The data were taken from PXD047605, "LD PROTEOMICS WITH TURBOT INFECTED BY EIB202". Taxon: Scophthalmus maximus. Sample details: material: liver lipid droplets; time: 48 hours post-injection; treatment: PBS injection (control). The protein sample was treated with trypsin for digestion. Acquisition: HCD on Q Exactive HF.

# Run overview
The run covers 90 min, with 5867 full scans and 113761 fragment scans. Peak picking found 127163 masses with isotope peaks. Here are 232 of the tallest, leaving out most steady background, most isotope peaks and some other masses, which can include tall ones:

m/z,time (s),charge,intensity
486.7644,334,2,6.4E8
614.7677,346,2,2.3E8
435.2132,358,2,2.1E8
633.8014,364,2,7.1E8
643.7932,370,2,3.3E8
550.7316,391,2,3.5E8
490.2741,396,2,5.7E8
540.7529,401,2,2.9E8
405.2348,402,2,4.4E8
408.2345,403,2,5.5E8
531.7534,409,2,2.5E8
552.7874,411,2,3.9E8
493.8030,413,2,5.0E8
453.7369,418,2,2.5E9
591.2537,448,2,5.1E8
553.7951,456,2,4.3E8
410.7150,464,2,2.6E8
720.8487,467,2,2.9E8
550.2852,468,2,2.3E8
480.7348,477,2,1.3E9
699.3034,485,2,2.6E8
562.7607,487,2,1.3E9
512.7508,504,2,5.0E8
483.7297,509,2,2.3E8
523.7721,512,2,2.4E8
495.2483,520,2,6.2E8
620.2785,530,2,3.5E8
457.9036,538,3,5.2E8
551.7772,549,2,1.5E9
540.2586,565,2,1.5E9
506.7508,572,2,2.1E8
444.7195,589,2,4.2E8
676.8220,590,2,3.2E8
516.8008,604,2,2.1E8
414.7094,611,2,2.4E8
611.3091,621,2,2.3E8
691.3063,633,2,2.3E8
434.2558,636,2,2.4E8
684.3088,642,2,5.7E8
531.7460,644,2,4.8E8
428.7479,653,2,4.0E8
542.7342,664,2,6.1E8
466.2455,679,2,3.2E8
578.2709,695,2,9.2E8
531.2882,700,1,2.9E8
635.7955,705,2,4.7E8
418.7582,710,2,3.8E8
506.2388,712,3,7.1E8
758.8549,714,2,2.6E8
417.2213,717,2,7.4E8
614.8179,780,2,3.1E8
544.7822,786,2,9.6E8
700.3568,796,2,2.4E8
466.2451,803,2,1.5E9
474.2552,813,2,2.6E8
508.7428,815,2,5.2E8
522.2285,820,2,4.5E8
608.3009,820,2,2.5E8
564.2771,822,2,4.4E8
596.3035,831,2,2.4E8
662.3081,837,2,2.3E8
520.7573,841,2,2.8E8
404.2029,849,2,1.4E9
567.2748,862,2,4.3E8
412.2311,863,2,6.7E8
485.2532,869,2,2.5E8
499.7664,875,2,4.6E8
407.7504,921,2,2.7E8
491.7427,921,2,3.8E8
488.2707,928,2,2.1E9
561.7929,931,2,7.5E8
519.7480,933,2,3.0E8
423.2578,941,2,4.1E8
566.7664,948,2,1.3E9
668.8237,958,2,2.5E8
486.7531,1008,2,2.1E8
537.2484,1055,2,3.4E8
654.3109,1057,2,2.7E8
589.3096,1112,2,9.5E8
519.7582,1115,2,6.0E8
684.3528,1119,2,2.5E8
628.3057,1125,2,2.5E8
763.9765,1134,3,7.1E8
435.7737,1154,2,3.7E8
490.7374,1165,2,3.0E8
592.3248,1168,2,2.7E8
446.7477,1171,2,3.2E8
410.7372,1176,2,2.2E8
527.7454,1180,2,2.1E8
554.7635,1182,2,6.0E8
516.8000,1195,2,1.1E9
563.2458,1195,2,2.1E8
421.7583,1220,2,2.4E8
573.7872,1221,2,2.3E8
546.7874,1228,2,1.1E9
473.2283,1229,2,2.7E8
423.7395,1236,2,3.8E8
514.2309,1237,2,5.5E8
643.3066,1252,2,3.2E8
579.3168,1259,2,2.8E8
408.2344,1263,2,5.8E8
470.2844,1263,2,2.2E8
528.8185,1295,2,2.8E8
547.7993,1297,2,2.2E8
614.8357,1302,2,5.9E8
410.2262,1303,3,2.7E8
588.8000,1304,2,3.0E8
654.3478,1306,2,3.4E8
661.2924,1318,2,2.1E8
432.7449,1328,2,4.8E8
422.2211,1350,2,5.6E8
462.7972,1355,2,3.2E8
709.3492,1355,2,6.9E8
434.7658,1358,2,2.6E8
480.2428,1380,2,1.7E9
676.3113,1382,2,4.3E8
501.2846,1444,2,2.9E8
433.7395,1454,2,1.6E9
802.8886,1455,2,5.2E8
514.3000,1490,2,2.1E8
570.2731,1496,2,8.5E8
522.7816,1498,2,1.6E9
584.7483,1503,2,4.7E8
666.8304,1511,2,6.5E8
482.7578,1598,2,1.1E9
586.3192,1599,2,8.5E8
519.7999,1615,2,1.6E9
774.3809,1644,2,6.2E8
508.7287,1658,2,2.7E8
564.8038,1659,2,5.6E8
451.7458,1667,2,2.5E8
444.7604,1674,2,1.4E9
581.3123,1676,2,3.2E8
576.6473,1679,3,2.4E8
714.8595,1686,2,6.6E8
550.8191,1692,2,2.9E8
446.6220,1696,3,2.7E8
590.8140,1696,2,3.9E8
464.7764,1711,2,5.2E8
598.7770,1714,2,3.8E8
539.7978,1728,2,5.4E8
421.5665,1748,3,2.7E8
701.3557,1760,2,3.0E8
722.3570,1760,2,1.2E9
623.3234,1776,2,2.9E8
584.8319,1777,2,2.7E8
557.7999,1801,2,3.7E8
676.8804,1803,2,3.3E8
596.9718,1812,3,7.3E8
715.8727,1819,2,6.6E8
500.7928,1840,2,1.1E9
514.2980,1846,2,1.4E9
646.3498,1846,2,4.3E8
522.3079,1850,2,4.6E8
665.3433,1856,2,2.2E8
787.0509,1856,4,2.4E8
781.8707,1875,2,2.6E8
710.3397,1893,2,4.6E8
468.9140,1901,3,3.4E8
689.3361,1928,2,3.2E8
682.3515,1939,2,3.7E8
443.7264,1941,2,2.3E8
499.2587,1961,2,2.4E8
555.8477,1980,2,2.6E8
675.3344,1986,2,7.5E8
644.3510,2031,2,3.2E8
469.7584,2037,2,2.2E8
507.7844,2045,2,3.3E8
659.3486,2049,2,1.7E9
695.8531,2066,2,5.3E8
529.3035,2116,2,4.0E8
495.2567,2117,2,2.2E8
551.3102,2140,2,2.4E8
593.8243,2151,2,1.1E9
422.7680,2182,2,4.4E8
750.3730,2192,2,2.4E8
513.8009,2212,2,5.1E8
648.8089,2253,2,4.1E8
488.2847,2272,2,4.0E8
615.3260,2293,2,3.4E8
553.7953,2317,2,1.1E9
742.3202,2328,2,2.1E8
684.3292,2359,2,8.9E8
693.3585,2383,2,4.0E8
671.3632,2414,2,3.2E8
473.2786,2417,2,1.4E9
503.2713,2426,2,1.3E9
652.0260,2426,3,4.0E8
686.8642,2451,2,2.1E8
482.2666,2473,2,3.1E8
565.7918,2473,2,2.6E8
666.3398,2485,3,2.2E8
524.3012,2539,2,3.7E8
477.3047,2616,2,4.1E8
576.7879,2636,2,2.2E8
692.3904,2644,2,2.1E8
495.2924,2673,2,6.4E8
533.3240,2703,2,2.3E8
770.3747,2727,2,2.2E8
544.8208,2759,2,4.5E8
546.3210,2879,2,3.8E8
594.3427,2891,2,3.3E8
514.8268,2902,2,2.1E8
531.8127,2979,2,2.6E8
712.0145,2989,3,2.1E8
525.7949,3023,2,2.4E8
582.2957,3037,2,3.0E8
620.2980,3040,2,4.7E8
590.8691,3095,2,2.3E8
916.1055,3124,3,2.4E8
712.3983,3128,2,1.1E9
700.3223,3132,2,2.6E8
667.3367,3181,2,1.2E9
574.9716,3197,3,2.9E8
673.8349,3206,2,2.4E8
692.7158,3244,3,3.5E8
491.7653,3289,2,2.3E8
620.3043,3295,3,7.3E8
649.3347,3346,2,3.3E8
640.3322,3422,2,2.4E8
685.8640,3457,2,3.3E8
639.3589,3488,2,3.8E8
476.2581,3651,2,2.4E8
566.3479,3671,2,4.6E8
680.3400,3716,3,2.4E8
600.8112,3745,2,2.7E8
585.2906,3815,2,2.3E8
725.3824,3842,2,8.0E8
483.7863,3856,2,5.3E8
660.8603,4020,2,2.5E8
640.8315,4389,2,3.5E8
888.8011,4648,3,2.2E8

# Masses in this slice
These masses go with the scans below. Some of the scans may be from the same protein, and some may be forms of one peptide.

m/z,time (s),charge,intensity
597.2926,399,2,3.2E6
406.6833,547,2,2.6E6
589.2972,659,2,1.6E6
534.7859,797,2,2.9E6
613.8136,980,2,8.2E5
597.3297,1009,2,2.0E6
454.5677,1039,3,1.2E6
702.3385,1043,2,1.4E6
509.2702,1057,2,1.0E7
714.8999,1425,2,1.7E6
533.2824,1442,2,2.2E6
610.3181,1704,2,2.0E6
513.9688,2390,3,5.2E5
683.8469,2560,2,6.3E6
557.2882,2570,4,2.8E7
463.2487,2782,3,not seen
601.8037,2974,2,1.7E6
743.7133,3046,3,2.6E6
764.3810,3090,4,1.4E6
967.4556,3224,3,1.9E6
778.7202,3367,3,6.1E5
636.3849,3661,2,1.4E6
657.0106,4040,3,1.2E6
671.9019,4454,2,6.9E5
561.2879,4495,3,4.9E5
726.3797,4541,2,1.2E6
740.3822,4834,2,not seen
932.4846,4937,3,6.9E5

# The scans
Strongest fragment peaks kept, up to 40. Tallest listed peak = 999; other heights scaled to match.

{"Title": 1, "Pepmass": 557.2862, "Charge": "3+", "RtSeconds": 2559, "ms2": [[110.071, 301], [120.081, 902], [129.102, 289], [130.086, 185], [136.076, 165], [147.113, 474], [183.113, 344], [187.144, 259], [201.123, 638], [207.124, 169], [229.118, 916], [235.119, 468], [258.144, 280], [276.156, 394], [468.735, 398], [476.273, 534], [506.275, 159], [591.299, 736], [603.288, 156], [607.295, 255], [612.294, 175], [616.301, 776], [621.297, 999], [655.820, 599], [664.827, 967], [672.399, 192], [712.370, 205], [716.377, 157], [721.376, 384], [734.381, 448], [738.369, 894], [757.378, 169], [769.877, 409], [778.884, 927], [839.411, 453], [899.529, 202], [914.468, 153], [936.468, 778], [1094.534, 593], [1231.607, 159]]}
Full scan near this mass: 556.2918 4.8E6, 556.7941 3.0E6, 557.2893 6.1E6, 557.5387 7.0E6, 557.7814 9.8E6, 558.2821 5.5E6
Possible peptides:
#1 LDLPHGTPTFDSIEK | 0.99
Source protein: Putative plasminogen receptor (KT) (SMAX5B_003635, A0A2U9CEX1)
Marked peaks: 147.113 [y1], 276.156 [y2], 476.273 [y4], 591.299 [y5], 738.369 [y6], 839.411 [y7], 936.468 [y8], 468.735 [y8(2+)], 1094.534 [y10], 1231.607 [y11], 616.301 [y11(2+)], 664.827 [y12(2+)], 721.376 [y13(2+)], 778.884 [y14(2+)], 229.118 [b2], 734.381 [b7], 129.102 [y1-H2O], 130.086 [y1-NH3], 258.144 [y2-H2O], 607.295 [y11-H2O(2+)], 655.820 [y12-H2O(2+)], 712.370 [y13-H2O(2+)], 769.877 [y14-H2O(2+)], 716.377 [b7-H2O], 914.468 [b9-H2O], 201.123 [a2], 207.124 [internal PH-CO], 235.119 [internal PH], 110.071 [imm(H)], 120.081 [imm(F)]

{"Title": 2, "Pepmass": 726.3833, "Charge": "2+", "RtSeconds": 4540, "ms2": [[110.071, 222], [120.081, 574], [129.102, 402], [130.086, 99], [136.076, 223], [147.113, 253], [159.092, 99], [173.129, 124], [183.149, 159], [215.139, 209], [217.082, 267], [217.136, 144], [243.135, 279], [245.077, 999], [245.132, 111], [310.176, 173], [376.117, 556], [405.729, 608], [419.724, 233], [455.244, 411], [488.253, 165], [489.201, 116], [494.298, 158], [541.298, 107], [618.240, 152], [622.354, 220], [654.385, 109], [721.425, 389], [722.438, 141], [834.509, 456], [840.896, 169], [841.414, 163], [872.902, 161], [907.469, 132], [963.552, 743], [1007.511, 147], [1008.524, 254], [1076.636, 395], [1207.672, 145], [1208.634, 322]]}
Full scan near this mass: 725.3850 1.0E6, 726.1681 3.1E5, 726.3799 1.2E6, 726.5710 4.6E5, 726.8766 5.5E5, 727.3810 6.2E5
Possible peptides:
#1 DEMLEIVQAIYK | 0.90
Source protein: Neuron-specific calcium-binding protein hippocalcin (LOC118311133, A0A2U9BN36)
Marked peaks: 147.113 [y1], 310.176 [y2], 494.298 [y4], 622.354 [y5], 721.425 [y6], 834.509 [y7], 963.552 [y8], 1076.636 [y9], 1207.672 [y10], 245.077 [b2], 376.117 [b3], 489.201 [b4], 618.240 [b5], 129.102 [y1-H2O], 130.086 [y1-NH3], 217.082 [a2], 215.139 [internal LE-CO], 217.136 [internal ML-CO], 243.135 [internal LE], 245.132 [internal ML], 136.076 [imm(Y)]

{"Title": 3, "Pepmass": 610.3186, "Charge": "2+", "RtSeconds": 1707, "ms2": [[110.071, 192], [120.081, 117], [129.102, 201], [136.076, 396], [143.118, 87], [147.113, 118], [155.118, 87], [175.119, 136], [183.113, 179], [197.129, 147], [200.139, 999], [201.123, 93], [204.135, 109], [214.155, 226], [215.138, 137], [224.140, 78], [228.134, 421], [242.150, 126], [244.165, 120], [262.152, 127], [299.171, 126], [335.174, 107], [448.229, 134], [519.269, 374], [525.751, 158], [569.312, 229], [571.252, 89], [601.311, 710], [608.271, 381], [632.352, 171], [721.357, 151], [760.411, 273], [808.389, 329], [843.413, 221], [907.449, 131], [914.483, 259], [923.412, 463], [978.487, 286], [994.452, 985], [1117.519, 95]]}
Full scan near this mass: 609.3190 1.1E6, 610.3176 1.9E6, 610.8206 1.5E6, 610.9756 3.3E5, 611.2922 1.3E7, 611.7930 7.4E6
Possible peptides:
#1 QLAM[Oxidation]QIAWSR | 0.99
Source protein: Putative plasminogen receptor (KT) (SMAX5B_003635, A0A2U9CEX1)
Marked peaks: 175.119 [y1], 262.152 [y2], 448.229 [y3], 519.269 [y4], 632.352 [y5], 760.411 [y6], 907.449 [y7], 978.487 [y8], 242.150 [b2], 914.483 [y8-CH4SO], 224.140 [b2-H2O], 571.252 [b5-NH3], 214.155 [a2], 601.311 [precursor-H2O(2+)]
Likely also present: NLADSIGSEMGK (2+), giving 147.113 [y1], 204.135 [y2], 228.134 [b2], 299.171 [b3], 335.174 [y3], 608.271 [y6], 721.357 [y7], 808.389 [y8], 923.412 [y9], 994.452 [y10]

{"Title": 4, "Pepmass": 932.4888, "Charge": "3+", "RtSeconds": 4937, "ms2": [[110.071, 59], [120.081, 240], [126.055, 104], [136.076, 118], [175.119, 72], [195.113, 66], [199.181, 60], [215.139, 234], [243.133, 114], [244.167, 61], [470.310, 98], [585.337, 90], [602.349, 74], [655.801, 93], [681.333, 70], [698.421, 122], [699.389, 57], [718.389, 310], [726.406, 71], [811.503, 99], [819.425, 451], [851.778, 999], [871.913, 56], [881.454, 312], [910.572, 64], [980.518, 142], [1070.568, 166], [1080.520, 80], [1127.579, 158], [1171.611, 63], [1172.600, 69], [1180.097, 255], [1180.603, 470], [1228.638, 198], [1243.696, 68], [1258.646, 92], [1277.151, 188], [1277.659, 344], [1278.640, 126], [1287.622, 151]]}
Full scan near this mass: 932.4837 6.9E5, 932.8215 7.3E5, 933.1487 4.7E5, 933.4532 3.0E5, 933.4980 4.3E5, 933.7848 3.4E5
Possible peptides:
#1 EIPPPSTITDRDDDWFVLLDVVPR | 0.90
Source protein: Protein 4.1 (LOC118302716, A0A8D2ZDX0)
Marked peaks: 175.119 [y1], 470.310 [y4], 585.337 [y5], 698.421 [y6], 811.503 [y7], 910.572 [y8], 1180.097 [y20(2+)], 1228.638 [y21(2+)], 819.425 [y21(3+)], 1277.151 [y22(2+)], 243.133 [b2], 215.139 [a2], 120.081 [imm(F)], 1180.603 [y20(2+) 13C], 1277.659 [y22(2+) 13C]
Likely also present: YFAGNLASGGAAGATSLC[Carbamidomethyl]FVYPLDFAR (3+), giving 718.389 [y6], 881.454 [y7], 980.518 [y8], 1287.622 [y10]

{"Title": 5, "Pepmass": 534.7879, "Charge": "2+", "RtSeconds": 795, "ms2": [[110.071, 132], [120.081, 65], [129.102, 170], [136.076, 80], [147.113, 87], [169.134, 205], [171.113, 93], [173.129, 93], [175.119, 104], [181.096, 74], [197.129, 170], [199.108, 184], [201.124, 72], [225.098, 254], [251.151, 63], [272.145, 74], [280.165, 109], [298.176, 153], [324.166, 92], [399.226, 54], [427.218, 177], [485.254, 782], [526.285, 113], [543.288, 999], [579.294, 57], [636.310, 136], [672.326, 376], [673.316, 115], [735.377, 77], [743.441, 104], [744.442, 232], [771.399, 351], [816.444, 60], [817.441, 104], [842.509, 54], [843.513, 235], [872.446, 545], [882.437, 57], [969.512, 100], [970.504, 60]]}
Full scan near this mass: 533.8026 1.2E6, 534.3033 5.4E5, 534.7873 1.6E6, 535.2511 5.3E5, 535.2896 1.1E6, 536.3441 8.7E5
Possible peptides:
#1 VPTVEPPSSR | 0.99
Source protein: Protein 4.1 (LOC118302716, A0A8D2ZDX0)
Marked peaks: 175.119 [y1], 543.288 [y5], 272.145 [y5(2+)], 672.326 [y6], 771.399 [y7], 872.446 [y8], 969.512 [y9], 485.254 [y9(2+)], 197.129 [b2], 298.176 [b3], 526.285 [b5], 280.165 [b3-H2O], 169.134 [a2], 171.113 [internal PT-CO], 173.129 [internal TV-CO], 181.096 [internal PT-H2O], 199.108 [internal PT], 201.124 [internal TV], 427.218 [internal PTVE]

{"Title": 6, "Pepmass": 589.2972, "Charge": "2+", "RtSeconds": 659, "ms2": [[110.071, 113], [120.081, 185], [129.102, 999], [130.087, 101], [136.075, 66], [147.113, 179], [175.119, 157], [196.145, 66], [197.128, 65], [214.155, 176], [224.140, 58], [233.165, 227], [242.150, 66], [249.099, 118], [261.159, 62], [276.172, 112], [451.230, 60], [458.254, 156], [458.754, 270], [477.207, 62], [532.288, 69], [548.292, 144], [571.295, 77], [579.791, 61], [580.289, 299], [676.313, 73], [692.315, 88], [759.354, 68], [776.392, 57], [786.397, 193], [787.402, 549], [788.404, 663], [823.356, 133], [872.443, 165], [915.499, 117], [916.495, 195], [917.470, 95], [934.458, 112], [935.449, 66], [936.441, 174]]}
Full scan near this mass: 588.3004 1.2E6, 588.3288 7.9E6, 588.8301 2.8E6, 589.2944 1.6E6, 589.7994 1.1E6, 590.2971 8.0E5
Possible peptides:
#1 QILMQNQM[Oxidation]R | 0.55
#2 QILM[Oxidation]QNQMR | 0.40
The site of the modification is ambiguous.
Source protein: Putative plasminogen receptor (KT) (SMAX5B_003635, A0A2U9CEX1)
Marked peaks, taking the likeliest candidate: 175.119 [y1], 692.315 [y5], 823.356 [y6], 936.441 [y7], 242.150 [b2], 759.354 [y6-CH4SO], 872.443 [y7-CH4SO], 224.140 [b2-H2O], 214.155 [a2], 580.289 [precursor-H2O(2+)]

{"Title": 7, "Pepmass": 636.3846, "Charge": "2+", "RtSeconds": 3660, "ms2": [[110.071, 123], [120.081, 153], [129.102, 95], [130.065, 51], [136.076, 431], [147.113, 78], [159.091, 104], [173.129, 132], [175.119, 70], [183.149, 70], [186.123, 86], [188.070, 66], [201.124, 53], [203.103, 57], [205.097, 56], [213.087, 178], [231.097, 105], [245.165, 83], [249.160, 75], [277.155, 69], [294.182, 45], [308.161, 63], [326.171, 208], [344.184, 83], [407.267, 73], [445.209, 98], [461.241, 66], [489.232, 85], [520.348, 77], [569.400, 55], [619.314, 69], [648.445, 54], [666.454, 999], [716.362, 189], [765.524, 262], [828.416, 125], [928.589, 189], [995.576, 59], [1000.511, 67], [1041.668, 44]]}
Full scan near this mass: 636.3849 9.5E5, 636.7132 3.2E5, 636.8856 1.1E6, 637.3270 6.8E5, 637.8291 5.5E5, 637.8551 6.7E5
Possible peptides:
#1 ETLYVPPVILK | 0.99
Source protein: Protein 4.1 (LOC118302716, A0A8D2ZDX0)
Marked peaks: 147.113 [y1], 569.400 [y5], 666.454 [y6], 765.524 [y7], 928.589 [y8], 1041.668 [y9], 231.097 [b2], 344.184 [b3], 129.102 [y1-H2O], 213.087 [b2-H2O], 326.171 [b3-H2O], 489.232 [b4-H2O], 203.103 [a2], 249.160 [internal LY-CO], 277.155 [internal LY], 294.182 [internal VPP], 407.267 [internal PPVI], 520.348 [internal PPVIL], 136.076 [imm(Y)]

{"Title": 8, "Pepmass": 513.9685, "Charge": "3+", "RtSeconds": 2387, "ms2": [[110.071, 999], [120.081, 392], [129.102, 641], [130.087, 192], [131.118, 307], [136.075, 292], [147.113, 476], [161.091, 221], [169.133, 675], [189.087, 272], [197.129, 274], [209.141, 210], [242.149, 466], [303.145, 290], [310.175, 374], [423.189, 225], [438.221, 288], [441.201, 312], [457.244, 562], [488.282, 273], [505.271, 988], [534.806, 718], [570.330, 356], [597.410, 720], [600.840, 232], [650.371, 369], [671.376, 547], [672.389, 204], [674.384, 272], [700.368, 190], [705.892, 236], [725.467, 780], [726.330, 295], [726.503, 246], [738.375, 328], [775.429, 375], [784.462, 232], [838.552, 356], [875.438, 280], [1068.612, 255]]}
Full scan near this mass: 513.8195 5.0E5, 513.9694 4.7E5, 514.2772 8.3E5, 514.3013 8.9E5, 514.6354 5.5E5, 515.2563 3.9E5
Possible peptides:
#1 PVFKPPVTSVELAR | 0.85
Source protein: Protein 4.1 (LOC118302716, A0A8D2ZDX0)
Marked peaks: 488.282 [y4], 674.384 [y6], 775.429 [y7], 1068.612 [y10], 534.806 [y10(2+)], 672.389 [y12(2+)], 197.129 [b2], 570.330 [y5-NH3], 169.133 [a2], 120.081 [imm(F)]

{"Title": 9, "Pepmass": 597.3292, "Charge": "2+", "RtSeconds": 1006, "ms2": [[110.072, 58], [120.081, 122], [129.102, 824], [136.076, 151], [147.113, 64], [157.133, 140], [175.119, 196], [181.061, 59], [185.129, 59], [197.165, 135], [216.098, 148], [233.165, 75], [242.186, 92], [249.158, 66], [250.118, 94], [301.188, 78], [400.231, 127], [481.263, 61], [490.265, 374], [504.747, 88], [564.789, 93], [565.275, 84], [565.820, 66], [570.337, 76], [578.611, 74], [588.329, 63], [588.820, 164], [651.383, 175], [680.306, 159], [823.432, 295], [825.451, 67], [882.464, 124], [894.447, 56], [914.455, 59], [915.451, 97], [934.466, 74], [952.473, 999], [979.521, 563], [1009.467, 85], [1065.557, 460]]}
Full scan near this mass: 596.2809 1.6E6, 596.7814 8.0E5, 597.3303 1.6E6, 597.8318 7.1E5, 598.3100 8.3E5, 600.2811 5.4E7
Possible peptides:
#1 KIEGDSIYIR | 0.99
Source protein: Protein 4.1 (LOC118302716, A0A8D2ZDX0)
Marked peaks: 175.119 [y1], 651.383 [y5], 823.432 [y7], 952.473 [y8], 1065.557 [y9], 242.186 [b2], 934.466 [y8-H2O], 588.329 [precursor-H2O(2+)], 588.820 [precursor-NH3(2+)], 136.076 [imm(Y)]

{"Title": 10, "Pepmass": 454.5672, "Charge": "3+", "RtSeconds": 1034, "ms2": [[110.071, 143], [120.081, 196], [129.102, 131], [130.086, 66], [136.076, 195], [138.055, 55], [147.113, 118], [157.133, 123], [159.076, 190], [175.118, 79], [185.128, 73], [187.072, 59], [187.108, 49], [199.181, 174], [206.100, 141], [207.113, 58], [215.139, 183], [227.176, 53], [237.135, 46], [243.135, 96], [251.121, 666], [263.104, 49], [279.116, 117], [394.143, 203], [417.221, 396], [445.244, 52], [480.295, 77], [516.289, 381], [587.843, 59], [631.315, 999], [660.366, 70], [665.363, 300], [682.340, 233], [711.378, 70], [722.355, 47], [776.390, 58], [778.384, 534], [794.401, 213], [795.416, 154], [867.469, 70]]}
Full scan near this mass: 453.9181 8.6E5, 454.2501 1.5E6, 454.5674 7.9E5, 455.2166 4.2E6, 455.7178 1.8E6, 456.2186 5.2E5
Possible peptides:
#1 LAM[Oxidation]YGVDLHQAK | 0.70
Source protein: Protein 4.1 (LOC118302716, A0A8D2ZDX0), if the peptide is right
Marked peaks: 147.113 [y1], 711.378 [y6], 867.469 [y8], 185.128 [b2], 129.102 [y1-H2O], 130.086 [y1-NH3], 157.133 [a2], 110.071 [imm(H)], 136.076 [imm(Y)]

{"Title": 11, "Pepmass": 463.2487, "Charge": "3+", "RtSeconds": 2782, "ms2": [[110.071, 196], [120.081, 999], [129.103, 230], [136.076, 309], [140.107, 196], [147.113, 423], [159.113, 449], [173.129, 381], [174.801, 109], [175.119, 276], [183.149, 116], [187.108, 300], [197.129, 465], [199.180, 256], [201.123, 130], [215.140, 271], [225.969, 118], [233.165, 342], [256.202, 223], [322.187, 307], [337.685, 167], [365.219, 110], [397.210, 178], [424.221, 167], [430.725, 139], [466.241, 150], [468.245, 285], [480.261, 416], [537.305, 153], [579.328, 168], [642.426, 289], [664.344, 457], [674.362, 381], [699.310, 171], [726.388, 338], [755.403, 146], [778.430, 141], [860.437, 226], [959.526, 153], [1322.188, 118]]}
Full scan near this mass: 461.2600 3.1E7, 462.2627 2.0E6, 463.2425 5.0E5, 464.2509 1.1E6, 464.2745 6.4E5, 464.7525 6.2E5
Possible peptides:
#1 EISVVWHLYGGK | 0.99
Source protein: Putative autophagy-related protein 2-like A-like (SMAX5B_009280, A0A2U9C887)
Marked peaks: 147.113 [y1], 424.221 [y4], 537.305 [y5], 674.362 [y6], 337.685 [y6(2+)], 860.437 [y7], 430.725 [y7(2+)], 959.526 [y8], 480.261 [y8(2+)], 129.103 [y1-H2O], 187.108 [y2-NH3], 215.140 [a2], 110.071 [imm(H)], 136.076 [imm(Y)]

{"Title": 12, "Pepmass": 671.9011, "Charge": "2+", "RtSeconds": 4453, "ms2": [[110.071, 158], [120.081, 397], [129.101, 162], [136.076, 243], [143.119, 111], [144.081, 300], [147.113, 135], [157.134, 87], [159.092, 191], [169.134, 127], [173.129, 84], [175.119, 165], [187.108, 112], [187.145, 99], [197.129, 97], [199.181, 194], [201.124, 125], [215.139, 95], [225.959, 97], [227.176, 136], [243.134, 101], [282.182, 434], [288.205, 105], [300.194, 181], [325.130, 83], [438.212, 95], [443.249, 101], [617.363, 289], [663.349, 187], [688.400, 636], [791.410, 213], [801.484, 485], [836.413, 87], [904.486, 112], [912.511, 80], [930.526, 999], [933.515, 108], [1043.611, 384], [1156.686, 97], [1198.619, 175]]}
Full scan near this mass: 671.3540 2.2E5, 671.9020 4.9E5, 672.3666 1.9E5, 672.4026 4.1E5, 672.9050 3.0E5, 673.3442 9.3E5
Possible peptides:
#1 VSLIEIATVELR | 0.99
Source protein: Protein 4.1 (LOC118302716, A0A8D2ZDX0)
Marked peaks: 175.119 [y1], 288.205 [y2], 617.363 [y5], 688.400 [y6], 801.484 [y7], 930.526 [y8], 1043.611 [y9], 1156.686 [y10], 187.108 [b2], 300.194 [b3], 912.511 [y8-H2O], 282.182 [b3-H2O], 173.129 [internal SL-CO], 199.181 [internal LI-CO], 201.124 [internal SL], 215.139 [internal IE-CO], 227.176 [internal LI], 243.134 [internal IE], 443.249 [internal SLIE]

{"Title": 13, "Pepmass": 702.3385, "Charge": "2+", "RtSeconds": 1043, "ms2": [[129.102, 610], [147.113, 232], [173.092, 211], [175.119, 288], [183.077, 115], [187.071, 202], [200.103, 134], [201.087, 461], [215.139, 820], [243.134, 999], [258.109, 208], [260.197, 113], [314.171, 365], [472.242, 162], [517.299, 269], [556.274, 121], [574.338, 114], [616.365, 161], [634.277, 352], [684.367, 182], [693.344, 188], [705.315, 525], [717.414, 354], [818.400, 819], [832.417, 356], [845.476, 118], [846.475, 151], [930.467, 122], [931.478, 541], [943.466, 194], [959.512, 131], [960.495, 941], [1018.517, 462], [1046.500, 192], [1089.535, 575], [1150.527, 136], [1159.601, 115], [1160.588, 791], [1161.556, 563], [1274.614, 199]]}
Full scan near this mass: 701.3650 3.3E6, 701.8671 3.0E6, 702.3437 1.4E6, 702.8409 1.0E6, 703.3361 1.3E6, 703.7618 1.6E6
Possible peptides:
#1 GEAQSILASEQDR | 0.99
Source protein: Putative plasminogen receptor (KT) (SMAX5B_003635, A0A2U9CEX1)
Marked peaks: 175.119 [y1], 634.277 [y5], 705.315 [y6], 818.400 [y7], 931.478 [y8], 1018.517 [y9], 187.071 [b2], 258.109 [b3]
Likely also present: LEAENQTVEQLK (2+), giving 147.113 [y1], 243.134 [b2], 260.197 [y2], 314.171 [b3], 517.299 [y4], 616.365 [y5], 717.414 [y6], 845.476 [y7], 959.512 [y8], 1159.601 [y10]

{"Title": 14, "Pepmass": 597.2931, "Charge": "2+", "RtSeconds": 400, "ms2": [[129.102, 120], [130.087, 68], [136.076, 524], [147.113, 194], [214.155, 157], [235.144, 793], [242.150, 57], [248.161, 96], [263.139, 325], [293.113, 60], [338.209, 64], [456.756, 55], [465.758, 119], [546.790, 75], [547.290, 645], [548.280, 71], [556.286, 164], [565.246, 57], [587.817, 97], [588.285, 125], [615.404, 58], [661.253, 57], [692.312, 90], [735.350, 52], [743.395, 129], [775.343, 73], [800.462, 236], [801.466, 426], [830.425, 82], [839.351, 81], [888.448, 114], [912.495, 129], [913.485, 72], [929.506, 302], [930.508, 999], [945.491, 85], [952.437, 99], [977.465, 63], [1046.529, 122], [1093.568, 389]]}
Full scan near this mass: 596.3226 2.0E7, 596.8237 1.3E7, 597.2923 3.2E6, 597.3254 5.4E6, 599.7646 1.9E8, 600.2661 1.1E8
Possible peptides:
#1 QILM[Oxidation]QNQM[Oxidation]R | 0.90
Source protein: Putative plasminogen receptor (KT) (SMAX5B_003635, A0A2U9CEX1)
Marked peaks: 692.312 [y5], 839.351 [y6], 952.437 [y7], 242.150 [b2], 338.209 [b3-NH3], 214.155 [a2], 588.285 [precursor-H2O(2+)]

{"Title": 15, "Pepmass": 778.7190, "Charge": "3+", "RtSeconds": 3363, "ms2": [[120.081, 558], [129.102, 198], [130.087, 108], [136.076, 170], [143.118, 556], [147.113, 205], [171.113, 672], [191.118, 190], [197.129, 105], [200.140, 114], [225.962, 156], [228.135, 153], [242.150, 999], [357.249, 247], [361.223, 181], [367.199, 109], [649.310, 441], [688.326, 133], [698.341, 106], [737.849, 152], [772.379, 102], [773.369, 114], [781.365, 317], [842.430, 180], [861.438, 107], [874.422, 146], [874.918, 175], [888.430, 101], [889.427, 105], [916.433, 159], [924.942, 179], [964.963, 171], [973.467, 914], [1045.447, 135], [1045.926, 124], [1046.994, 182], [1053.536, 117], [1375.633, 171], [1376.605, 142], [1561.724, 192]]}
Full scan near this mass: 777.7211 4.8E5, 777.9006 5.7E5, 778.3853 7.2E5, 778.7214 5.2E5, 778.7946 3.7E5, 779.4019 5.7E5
Possible peptides:
#1 GIAFPTSVSVNNC[Carbamidomethyl]VC[Carbamidomethyl]HFSPLK | 0.99
Source protein: Proliferation-associated 2G4, a (pa2g4a, A0A2U9BGK4)
Marked peaks: 147.113 [y1], 357.249 [y3], 1375.633 [y11], 737.849 [y12(2+)], 1561.724 [y13], 781.365 [y13(2+)], 874.422 [y15(2+)], 924.942 [y16(2+)], 973.467 [y17(2+)], 1046.994 [y18(2+)], 698.341 [y18(3+)], 171.113 [b2], 242.150 [b3], 129.102 [y1-H2O], 130.087 [y1-NH3], 916.433 [y16-NH3(2+)], 143.118 [a2], 120.081 [imm(F)], 874.918 [y15(2+) 13C]

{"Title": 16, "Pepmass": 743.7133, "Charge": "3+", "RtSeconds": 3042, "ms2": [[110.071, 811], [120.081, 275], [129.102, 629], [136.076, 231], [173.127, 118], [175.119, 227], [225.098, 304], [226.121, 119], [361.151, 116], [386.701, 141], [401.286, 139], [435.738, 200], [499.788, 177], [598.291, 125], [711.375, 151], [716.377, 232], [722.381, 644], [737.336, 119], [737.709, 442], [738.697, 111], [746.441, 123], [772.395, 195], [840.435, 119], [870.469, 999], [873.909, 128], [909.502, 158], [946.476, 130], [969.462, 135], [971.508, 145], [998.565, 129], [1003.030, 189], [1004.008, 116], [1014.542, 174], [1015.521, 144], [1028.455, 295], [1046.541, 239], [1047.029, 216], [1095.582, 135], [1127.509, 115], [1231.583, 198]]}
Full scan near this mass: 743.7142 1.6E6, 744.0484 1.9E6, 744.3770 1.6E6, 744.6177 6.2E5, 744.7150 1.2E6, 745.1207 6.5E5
Possible peptides:
#1 HSLLM[Oxidation]LEEFDKPQEDLIR | 0.99
Source protein: Protein 4.1 (LOC118302716, A0A8D2ZDX0)
Marked peaks: 175.119 [y1], 401.286 [y3], 870.469 [y7], 435.738 [y7(2+)], 998.565 [y8], 499.788 [y8(2+)], 946.476 [y15(2+)], 1003.030 [y16(2+)], 1046.541 [y17(2+)], 225.098 [b2], 598.291 [b5], 711.375 [b6], 840.435 [b7], 969.462 [b8], 1231.583 [b10], 1095.582 [y9-H2O], 1014.542 [y17-CH4SO(2+)], 722.381 [precursor-CH4SO(3+)], 737.709 [precursor-H2O(3+)], 110.071 [imm(H)], 120.081 [imm(F)]

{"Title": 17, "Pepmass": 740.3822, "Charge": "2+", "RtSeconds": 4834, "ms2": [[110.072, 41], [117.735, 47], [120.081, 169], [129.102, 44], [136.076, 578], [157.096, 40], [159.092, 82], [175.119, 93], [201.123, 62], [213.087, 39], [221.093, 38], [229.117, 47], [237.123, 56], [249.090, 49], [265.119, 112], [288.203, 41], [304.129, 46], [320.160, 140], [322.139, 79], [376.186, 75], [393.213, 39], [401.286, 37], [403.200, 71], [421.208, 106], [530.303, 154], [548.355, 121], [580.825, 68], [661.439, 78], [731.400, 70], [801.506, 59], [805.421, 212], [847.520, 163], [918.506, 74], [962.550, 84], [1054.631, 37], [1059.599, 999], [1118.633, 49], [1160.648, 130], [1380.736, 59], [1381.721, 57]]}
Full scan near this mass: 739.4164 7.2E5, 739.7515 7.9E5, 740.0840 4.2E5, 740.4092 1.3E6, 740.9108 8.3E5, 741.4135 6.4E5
Possible peptides:
#1 DLFWLPIEQYR | 0.99
Source protein: Putative autophagy-related protein 2-like A-like (SMAX5B_009280, A0A2U9C887)
Marked peaks: 175.119 [y1], 805.421 [y6], 918.506 [y7], 229.117 [b2], 376.186 [b3], 201.123 [a2], 120.081 [imm(F)], 136.076 [imm(Y)], 159.092 [imm(W)]
Likely also present: VGYTPDWIFLLR (2+), giving 157.096 [b2], 288.203 [y2], 320.160 [b3], 401.286 [y3], 421.208 [b4], 548.355 [y4], 661.439 [y5], 847.520 [y6], 962.550 [y7], 1059.599 [y8], 1160.648 [y9], 1380.736 [y11]

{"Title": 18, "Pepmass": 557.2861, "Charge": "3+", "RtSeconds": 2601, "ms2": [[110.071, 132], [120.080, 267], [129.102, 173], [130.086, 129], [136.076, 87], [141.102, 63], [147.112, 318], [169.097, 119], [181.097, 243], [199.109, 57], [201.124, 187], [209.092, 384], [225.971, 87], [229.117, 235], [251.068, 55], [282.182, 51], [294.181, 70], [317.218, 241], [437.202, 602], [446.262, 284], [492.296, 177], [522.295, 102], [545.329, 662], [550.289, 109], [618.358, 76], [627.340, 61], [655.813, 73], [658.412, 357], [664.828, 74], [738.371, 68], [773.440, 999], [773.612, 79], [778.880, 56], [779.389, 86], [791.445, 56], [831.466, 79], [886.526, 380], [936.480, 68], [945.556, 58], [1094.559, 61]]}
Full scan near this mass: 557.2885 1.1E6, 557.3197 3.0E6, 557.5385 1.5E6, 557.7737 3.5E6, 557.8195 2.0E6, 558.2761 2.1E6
Same precursor as scan 1. Recurring here: scan 1's b2, y1, y6, y8, y12(2+) and y14(2+).
Possible peptides:
#1 LDLPHGTPTFDSIEK | 0.90
Source protein: Putative plasminogen receptor (KT) (SMAX5B_003635, A0A2U9CEX1)
Marked peaks: 147.112 [y1], 738.371 [y6], 936.480 [y8], 664.828 [y12(2+)], 778.880 [y14(2+)], 229.117 [b2], 129.102 [y1-H2O], 130.086 [y1-NH3], 655.813 [y12-H2O(2+)], 201.124 [a2], 110.071 [imm(H)], 120.080 [imm(F)]
Likely also present: EPIDIVEGIK (2+), giving 317.218 [y3], 446.262 [y4], 545.329 [y5], 658.412 [y6], 773.440 [y7], 886.526 [y8]

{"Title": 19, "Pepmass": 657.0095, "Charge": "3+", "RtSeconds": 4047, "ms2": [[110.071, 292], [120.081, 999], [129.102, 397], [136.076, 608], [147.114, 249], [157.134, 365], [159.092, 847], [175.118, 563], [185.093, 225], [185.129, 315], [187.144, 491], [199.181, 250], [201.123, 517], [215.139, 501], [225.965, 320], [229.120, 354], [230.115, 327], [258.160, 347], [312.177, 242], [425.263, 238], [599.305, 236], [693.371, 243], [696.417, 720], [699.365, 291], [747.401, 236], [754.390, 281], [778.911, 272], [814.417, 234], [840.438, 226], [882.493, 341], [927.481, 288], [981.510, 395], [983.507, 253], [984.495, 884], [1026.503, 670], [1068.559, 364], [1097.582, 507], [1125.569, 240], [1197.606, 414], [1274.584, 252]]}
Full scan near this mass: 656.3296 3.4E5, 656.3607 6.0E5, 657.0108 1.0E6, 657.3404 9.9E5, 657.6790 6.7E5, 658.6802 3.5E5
Possible peptides:
#1 QTITQTVEGEWSALLHR | 0.99
Source protein: Protein 4.1 (LOC118302716, A0A8D2ZDX0)
Marked peaks: 175.118 [y1], 312.177 [y2], 425.263 [y3], 696.417 [y6], 882.493 [y7], 1068.559 [y9], 1197.606 [y10], 599.305 [y10(2+)], 699.365 [y12(2+)], 230.115 [b2], 754.390 [y13-H2O(2+)], 110.071 [imm(H)], 159.092 [imm(W)]

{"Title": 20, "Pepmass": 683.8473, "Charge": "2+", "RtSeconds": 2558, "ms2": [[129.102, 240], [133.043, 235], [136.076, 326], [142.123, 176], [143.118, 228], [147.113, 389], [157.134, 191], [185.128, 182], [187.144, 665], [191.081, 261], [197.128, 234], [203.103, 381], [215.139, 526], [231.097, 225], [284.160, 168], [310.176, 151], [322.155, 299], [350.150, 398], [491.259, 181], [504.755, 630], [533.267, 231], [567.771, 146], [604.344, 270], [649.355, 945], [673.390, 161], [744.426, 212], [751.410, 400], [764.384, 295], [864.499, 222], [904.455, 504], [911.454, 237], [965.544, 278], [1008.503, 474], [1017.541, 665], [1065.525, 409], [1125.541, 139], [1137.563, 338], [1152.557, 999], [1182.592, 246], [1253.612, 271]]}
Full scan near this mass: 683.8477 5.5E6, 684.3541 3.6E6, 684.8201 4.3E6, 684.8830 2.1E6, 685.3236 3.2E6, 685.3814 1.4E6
Possible peptides:
#1 ITSGPFDPELYK | 0.99
Source protein: Proliferation-associated 2G4, a (pa2g4a, A0A2U9BGK4)
Marked peaks: 147.113 [y1], 310.176 [y2], 649.355 [y5], 764.384 [y6], 911.454 [y7], 1008.503 [y8], 504.755 [y8(2+)], 1065.525 [y9], 533.267 [y9(2+)], 1152.557 [y10], 1253.612 [y11], 215.139 [b2], 129.102 [y1-H2O], 197.128 [b2-H2O], 284.160 [b3-H2O], 187.144 [a2], 136.076 [imm(Y)]
Likely also present: LAGC[Carbamidomethyl]TLFITGASR (2+), giving 185.128 [b2], 491.259 [y5], 604.344 [y6], 751.410 [y7], 864.499 [y8], 965.544 [y9], 1182.592 [y11]

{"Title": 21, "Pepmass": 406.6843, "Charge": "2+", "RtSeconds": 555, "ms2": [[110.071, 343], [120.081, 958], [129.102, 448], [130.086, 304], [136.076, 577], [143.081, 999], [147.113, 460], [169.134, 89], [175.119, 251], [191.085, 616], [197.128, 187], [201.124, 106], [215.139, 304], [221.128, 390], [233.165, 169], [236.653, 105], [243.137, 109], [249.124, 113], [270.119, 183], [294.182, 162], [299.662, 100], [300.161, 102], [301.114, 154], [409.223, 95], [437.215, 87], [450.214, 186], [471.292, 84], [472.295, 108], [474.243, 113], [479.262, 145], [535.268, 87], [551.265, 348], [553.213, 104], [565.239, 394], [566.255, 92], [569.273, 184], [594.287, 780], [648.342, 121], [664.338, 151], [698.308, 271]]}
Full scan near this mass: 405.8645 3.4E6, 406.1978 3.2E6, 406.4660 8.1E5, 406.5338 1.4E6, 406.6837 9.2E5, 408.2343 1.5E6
Possible peptides:
#1 SMDANFK | 0.70
Source protein: Putative plasminogen receptor (KT) (SMAX5B_003635, A0A2U9CEX1), if the peptide is right
Marked peaks: 147.113 [y1], 294.182 [y2], 479.262 [y4], 594.287 [y5], 129.102 [y1-H2O], 130.086 [y1-NH3], 191.085 [a2], 301.114 [internal DAN], 120.081 [imm(F)]

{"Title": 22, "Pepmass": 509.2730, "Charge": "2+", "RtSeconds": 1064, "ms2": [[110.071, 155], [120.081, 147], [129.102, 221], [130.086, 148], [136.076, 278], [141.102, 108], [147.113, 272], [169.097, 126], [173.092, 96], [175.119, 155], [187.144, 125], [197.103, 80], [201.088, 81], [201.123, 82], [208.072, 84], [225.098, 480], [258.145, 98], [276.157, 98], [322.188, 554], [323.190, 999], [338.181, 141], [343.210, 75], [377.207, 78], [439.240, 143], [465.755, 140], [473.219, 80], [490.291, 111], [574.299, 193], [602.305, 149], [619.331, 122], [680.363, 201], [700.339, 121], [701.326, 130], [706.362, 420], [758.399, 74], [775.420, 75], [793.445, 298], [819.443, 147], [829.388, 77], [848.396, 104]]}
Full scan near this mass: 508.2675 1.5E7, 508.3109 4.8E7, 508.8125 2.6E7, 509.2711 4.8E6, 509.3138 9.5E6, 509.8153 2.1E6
Possible peptides:
#1 SHLGSFLEK | 0.99
Source protein: Putative plasminogen receptor (KT) (SMAX5B_003635, A0A2U9CEX1)
Marked peaks: 147.113 [y1], 276.157 [y2], 680.363 [y6], 793.445 [y7], 465.755 [y8(2+)], 225.098 [b2], 338.181 [b3], 129.102 [y1-H2O], 130.086 [y1-NH3], 258.145 [y2-H2O], 197.103 [a2], 110.071 [imm(H)], 120.081 [imm(F)]
Likely also present: RPANYPESYFQR (3+), giving 175.119 [y1], 439.240 [b4], 602.305 [b5], 700.339 [y5], 829.388 [y6]

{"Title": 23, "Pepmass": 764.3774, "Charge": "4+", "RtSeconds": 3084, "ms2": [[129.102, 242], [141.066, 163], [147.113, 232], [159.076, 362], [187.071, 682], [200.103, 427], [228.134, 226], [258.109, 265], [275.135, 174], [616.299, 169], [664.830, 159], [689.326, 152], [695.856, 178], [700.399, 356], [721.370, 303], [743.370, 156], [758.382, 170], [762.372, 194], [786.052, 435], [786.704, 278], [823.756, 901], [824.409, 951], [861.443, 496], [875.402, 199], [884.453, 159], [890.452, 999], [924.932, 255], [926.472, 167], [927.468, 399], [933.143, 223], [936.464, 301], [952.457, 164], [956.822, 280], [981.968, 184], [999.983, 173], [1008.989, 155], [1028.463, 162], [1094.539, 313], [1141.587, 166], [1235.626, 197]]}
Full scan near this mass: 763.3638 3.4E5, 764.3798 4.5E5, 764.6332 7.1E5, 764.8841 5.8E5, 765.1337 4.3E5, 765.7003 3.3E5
Relative to scan 1, the neutral mass is about 1384.64 Da heavier. Recurring here: scan 1's y1, y8, y10, y11(2+), y12(2+) and y13(2+).
Possible peptides:
#1 GEAQSILASEQDRLDLPHGTPTFDSIEK | 0.90
Source protein: Putative plasminogen receptor (KT) (SMAX5B_003635, A0A2U9CEX1)
Marked peaks: 147.113 [y1], 936.464 [y8], 1094.539 [y10], 616.299 [y11(2+)], 664.830 [y12(2+)], 721.370 [y13(2+)], 762.372 [y20(3+)], 786.052 [y21(3+)], 823.756 [y22(3+)], 861.443 [y23(3+)], 890.452 [y24(3+)], 933.143 [y25(3+)], 956.822 [y26(3+)], 187.071 [b2], 258.109 [b3], 129.102 [y1-H2O], 159.076 [a2], 200.103 [internal AQ]

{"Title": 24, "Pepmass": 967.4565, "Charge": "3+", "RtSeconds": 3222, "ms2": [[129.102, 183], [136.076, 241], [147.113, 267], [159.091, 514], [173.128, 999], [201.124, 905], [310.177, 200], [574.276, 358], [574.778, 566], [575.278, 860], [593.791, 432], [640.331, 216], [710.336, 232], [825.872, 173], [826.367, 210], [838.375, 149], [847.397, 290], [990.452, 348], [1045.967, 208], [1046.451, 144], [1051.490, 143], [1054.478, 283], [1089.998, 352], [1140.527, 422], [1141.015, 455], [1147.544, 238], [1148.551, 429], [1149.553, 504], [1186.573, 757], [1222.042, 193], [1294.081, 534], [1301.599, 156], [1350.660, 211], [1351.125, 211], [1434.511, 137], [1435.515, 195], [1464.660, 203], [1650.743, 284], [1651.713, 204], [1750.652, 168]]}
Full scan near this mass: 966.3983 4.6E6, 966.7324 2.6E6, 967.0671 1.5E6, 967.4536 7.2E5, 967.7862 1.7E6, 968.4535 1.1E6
Possible peptides:
#1 SLLGSYTAQSELGEYDPELHGEDYVK | 0.99
Source protein: Protein 4.1 (LOC118302716, A0A8D2ZDX0)
Marked peaks: 147.113 [y1], 710.336 [y6], 847.397 [y7], 1186.573 [y10], 593.791 [y10(2+)], 1301.599 [y11], 1464.660 [y12], 1650.743 [y14], 825.872 [y14(2+)], 990.452 [y17(2+)], 1054.478 [y18(2+)], 1089.998 [y19(2+)], 1140.527 [y20(2+)], 1222.042 [y21(2+)], 1294.081 [y23(2+)], 201.124 [b2], 129.102 [y1-H2O], 1045.967 [y18-NH3(2+)], 173.128 [a2], 136.076 [imm(Y)], 826.367 [y14(2+) 13C]

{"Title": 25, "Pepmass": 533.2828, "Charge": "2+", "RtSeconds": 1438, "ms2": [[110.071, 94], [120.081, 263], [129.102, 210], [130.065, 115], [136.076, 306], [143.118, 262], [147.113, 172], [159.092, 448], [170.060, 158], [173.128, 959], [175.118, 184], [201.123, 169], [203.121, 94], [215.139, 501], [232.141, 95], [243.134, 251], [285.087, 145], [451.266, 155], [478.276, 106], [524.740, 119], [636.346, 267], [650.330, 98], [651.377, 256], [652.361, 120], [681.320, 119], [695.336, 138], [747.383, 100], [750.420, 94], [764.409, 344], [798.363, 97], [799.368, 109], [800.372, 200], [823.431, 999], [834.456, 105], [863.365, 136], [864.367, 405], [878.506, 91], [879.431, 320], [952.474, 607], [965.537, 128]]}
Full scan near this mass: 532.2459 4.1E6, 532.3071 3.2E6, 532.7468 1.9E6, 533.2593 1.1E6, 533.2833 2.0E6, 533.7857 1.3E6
Relative to scan 9, the neutral mass is about 128.09 Da lighter. Shared peaks include scan 9's y1, y5, y7 and y8.
Possible peptides:
#1 IEGDSIYIR | 0.99
Source protein: Protein 4.1 (LOC118302716, A0A8D2ZDX0)
Marked peaks: 175.118 [y1], 451.266 [y3], 651.377 [y5], 823.431 [y7], 952.474 [y8], 243.134 [b2], 215.139 [a2], 136.076 [imm(Y)]
Likely also present: WDQGTFVGR (2+), giving 232.141 [y2], 478.276 [y4], 636.346 [y6], 764.409 [y7], 879.431 [y8]

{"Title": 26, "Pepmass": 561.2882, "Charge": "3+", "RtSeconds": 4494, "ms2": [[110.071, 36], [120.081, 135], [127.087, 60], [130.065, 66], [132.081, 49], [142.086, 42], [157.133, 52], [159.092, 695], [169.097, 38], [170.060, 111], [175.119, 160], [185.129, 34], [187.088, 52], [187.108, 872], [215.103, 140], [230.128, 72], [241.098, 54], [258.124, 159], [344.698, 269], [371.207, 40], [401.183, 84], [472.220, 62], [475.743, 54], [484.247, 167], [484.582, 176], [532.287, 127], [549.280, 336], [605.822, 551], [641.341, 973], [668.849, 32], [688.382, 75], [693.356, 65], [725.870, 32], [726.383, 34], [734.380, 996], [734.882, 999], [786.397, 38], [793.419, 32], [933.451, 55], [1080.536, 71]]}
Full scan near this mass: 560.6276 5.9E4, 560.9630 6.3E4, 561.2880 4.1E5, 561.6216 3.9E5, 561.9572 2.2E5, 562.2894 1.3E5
Possible peptides:
#1 DVWAIFFDRPPYR | 0.99
Source protein: Protein 4.1 (LOC118302716, A0A8D2ZDX0)
Marked peaks: 175.119 [y1], 532.287 [y4], 688.382 [y5], 344.698 [y5(2+)], 475.743 [y7(2+)], 549.280 [y8(2+)], 605.822 [y9(2+)], 641.341 [y10(2+)], 734.380 [y11(2+)], 215.103 [b2], 401.183 [b3], 472.220 [b4], 786.397 [y6-NH3], 933.451 [y7-NH3], 1080.536 [y8-NH3], 725.870 [y11-NH3(2+)], 187.108 [a2], 157.133 [internal AI-CO], 185.129 [internal AI], 230.128 [internal WA-CO], 258.124 [internal WA], 371.207 [internal WAI], 120.081 [imm(F)], 159.092 [imm(W)], 734.882 [y11(2+) 13C]

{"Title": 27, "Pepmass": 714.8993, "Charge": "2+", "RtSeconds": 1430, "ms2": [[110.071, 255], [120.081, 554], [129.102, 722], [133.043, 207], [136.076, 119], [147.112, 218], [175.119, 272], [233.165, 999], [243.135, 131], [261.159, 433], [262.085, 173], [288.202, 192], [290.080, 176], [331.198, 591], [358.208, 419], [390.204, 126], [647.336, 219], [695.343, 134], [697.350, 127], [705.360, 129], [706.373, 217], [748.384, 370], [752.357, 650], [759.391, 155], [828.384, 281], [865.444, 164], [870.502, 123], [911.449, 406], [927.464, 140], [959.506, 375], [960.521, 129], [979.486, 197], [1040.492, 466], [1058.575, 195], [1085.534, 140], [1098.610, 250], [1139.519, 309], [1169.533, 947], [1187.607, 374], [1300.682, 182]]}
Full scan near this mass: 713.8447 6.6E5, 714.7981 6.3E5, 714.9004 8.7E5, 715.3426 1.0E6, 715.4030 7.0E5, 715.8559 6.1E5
Possible peptides:
#1 KLEVTVEAVEPSK | 0.99
Source protein: Protein 4.1 (LOC118302716, A0A8D2ZDX0)
Marked peaks: 147.112 [y1], 331.198 [y3], 759.391 [y7], 959.506 [y9], 1058.575 [y10], 1187.607 [y11], 1300.682 [y12], 870.502 [b8], 1098.610 [b10], 129.102 [y1-H2O], 706.373 [precursor-NH3(2+)]
Likely also present: FLEEYTSTTPNK (2+), giving 261.159 [b2], 358.208 [y3], 390.204 [b3], 647.336 [y6], 748.384 [y7], 911.449 [y8], 1040.492 [y9], 1169.533 [b10]

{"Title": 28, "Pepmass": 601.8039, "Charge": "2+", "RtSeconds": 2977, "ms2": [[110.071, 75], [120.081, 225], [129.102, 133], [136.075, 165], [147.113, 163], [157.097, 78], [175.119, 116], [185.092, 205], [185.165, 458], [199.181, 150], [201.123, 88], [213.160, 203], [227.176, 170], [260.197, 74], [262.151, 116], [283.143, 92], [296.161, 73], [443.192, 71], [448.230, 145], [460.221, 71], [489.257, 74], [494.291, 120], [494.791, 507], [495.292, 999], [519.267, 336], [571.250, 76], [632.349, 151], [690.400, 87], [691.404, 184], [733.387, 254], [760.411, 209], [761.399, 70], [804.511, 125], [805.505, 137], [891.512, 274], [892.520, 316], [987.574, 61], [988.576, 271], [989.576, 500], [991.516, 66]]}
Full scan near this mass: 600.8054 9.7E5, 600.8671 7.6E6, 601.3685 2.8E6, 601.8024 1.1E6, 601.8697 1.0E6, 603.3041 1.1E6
Against scan 3, the neutral mass is about 17.03 Da lighter. Recurring here: scan 3's y1, y2, y3, y4, y5 and y6.
Possible peptides:
#1 [Gln->pyro-Glu]-QLAM[Oxidation]QIAWSR | 0.99
Source protein: Putative plasminogen receptor (KT) (SMAX5B_003635, A0A2U9CEX1)
Marked peaks: 175.119 [y1], 262.151 [y2], 448.230 [y3], 519.267 [y4], 632.349 [y5], 760.411 [y6], 296.161 [b3], 443.192 [b4], 571.250 [b5]

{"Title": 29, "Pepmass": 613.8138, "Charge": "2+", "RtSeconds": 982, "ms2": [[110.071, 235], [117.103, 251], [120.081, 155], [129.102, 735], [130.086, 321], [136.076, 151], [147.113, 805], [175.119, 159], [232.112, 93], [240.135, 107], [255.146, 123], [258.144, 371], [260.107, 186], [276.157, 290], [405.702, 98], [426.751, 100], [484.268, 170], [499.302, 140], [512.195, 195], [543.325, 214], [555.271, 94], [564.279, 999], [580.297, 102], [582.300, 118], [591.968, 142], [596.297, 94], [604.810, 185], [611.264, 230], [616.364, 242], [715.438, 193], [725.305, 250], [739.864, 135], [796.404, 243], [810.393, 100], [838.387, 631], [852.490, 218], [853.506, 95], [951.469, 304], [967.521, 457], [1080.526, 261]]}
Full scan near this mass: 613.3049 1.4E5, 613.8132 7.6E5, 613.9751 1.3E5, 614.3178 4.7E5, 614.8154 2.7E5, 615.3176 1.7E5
Possible peptides:
#1 VC[Carbamidomethyl]DHVNLLEK | 0.99
Source protein: Protein 4.1 (LOC118302716, A0A8D2ZDX0)
Marked peaks: 147.113 [y1], 276.157 [y2], 616.364 [y5], 715.438 [y6], 852.490 [y7], 426.751 [y7(2+)], 967.521 [y8], 484.268 [y8(2+)], 564.279 [y9(2+)], 260.107 [b2], 512.195 [b4], 611.264 [b5], 725.305 [b6], 838.387 [b7], 951.469 [b8], 1080.526 [b9], 129.102 [y1-H2O], 130.086 [y1-NH3], 258.144 [y2-H2O], 555.271 [y9-H2O(2+)], 232.112 [a2], 810.393 [a7], 604.810 [precursor-H2O(2+)], 110.071 [imm(H)]

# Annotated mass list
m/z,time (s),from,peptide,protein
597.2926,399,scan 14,QILM[Oxidation]QNQM[Oxidation]R,Putative plasminogen receptor (KT) (A0A2U9CEX1)
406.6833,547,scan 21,SMDANFK (uncertain),"Putative plasminogen receptor (KT) (A0A2U9CEX1), if the peptide is right"
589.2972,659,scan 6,QILMQNQM[Oxidation]R (site uncertain),Putative plasminogen receptor (KT) (A0A2U9CEX1)
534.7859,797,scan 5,VPTVEPPSSR,Protein 4.1 (A0A8D2ZDX0)
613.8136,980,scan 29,VC[Carbamidomethyl]DHVNLLEK,Protein 4.1 (A0A8D2ZDX0)
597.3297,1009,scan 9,KIEGDSIYIR,Protein 4.1 (A0A8D2ZDX0)
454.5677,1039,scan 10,LAM[Oxidation]YGVDLHQAK (uncertain),"Protein 4.1 (A0A8D2ZDX0), if the peptide is right"
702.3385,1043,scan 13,GEAQSILASEQDR,Putative plasminogen receptor (KT) (A0A2U9CEX1)
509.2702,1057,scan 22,SHLGSFLEK,Putative plasminogen receptor (KT) (A0A2U9CEX1)
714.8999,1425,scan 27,KLEVTVEAVEPSK,Protein 4.1 (A0A8D2ZDX0)
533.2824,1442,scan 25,IEGDSIYIR,Protein 4.1 (A0A8D2ZDX0)
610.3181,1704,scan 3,QLAM[Oxidation]QIAWSR,Putative plasminogen receptor (KT) (A0A2U9CEX1)
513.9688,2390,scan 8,PVFKPPVTSVELAR,Protein 4.1 (A0A8D2ZDX0)
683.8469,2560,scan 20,ITSGPFDPELYK,pa2g4a
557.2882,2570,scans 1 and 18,LDLPHGTPTFDSIEK,Putative plasminogen receptor (KT) (A0A2U9CEX1)
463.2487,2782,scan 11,EISVVWHLYGGK,Putative autophagy-related protein 2-like A-like (A0A2U9C887)
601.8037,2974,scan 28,[Gln->pyro-Glu]-QLAM[Oxidation]QIAWSR,Putative plasminogen receptor (KT) (A0A2U9CEX1)
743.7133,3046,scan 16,HSLLM[Oxidation]LEEFDKPQEDLIR,Protein 4.1 (A0A8D2ZDX0)
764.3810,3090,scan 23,GEAQSILASEQDRLDLPHGTPTFDSIEK,Putative plasminogen receptor (KT) (A0A2U9CEX1)
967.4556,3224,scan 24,SLLGSYTAQSELGEYDPELHGEDYVK,Protein 4.1 (A0A8D2ZDX0)
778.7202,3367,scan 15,GIAFPTSVSVNNC[Carbamidomethyl]VC[Carbamidomethyl]HFSPLK,pa2g4a
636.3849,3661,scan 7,ETLYVPPVILK,Protein 4.1 (A0A8D2ZDX0)
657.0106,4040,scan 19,QTITQTVEGEWSALLHR,Protein 4.1 (A0A8D2ZDX0)
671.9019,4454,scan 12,VSLIEIATVELR,Protein 4.1 (A0A8D2ZDX0)
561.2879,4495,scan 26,DVWAIFFDRPPYR,Protein 4.1 (A0A8D2ZDX0)
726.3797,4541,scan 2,DEMLEIVQAIYK,Neuron-specific calcium-binding protein hippocalcin (A0A2U9BN36)
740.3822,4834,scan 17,DLFWLPIEQYR,Putative autophagy-related protein 2-like A-like (A0A2U9C887)
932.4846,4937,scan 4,EIPPPSTITDRDDDWFVLLDVVPR,Protein 4.1 (A0A8D2ZDX0)

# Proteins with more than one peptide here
- Scans 1, 3, 6, 13, 14, 18, 22, 23 and 28: 6 peptides of Putative plasminogen receptor (KT) (SMAX5B_003635, A0A2U9CEX1). These scans cover residues 31-39, 42-51, 108-135 and 141-149 of its 149 residues. Scan 21 may belong here too.
- Scans 4, 5, 7, 8, 9, 12, 16, 19, 24, 25, 26, 27 and 29: 13 peptides of Protein 4.1 (LOC118302716, A0A8D2ZDX0). These scans cover residues 546-555, 633-658, 796-805, 925-941, 1270-1296, 1332-1366, 1526-1537, 1987-1999 and 2050-2077 of its 2370 residues. Scan 10 may belong here too.
- Scans 11 and 17: 2 peptides of Putative autophagy-related protein 2-like A-like (SMAX5B_009280, A0A2U9C887). These scans cover residues 1502-1513 and 1861-1871 of its 2038 residues.
- Scans 15 and 20: 2 peptides of Proliferation-associated 2G4, a (pa2g4a, A0A2U9BGK4). These scans cover residues 71-91 and 331-342 of its 391 residues.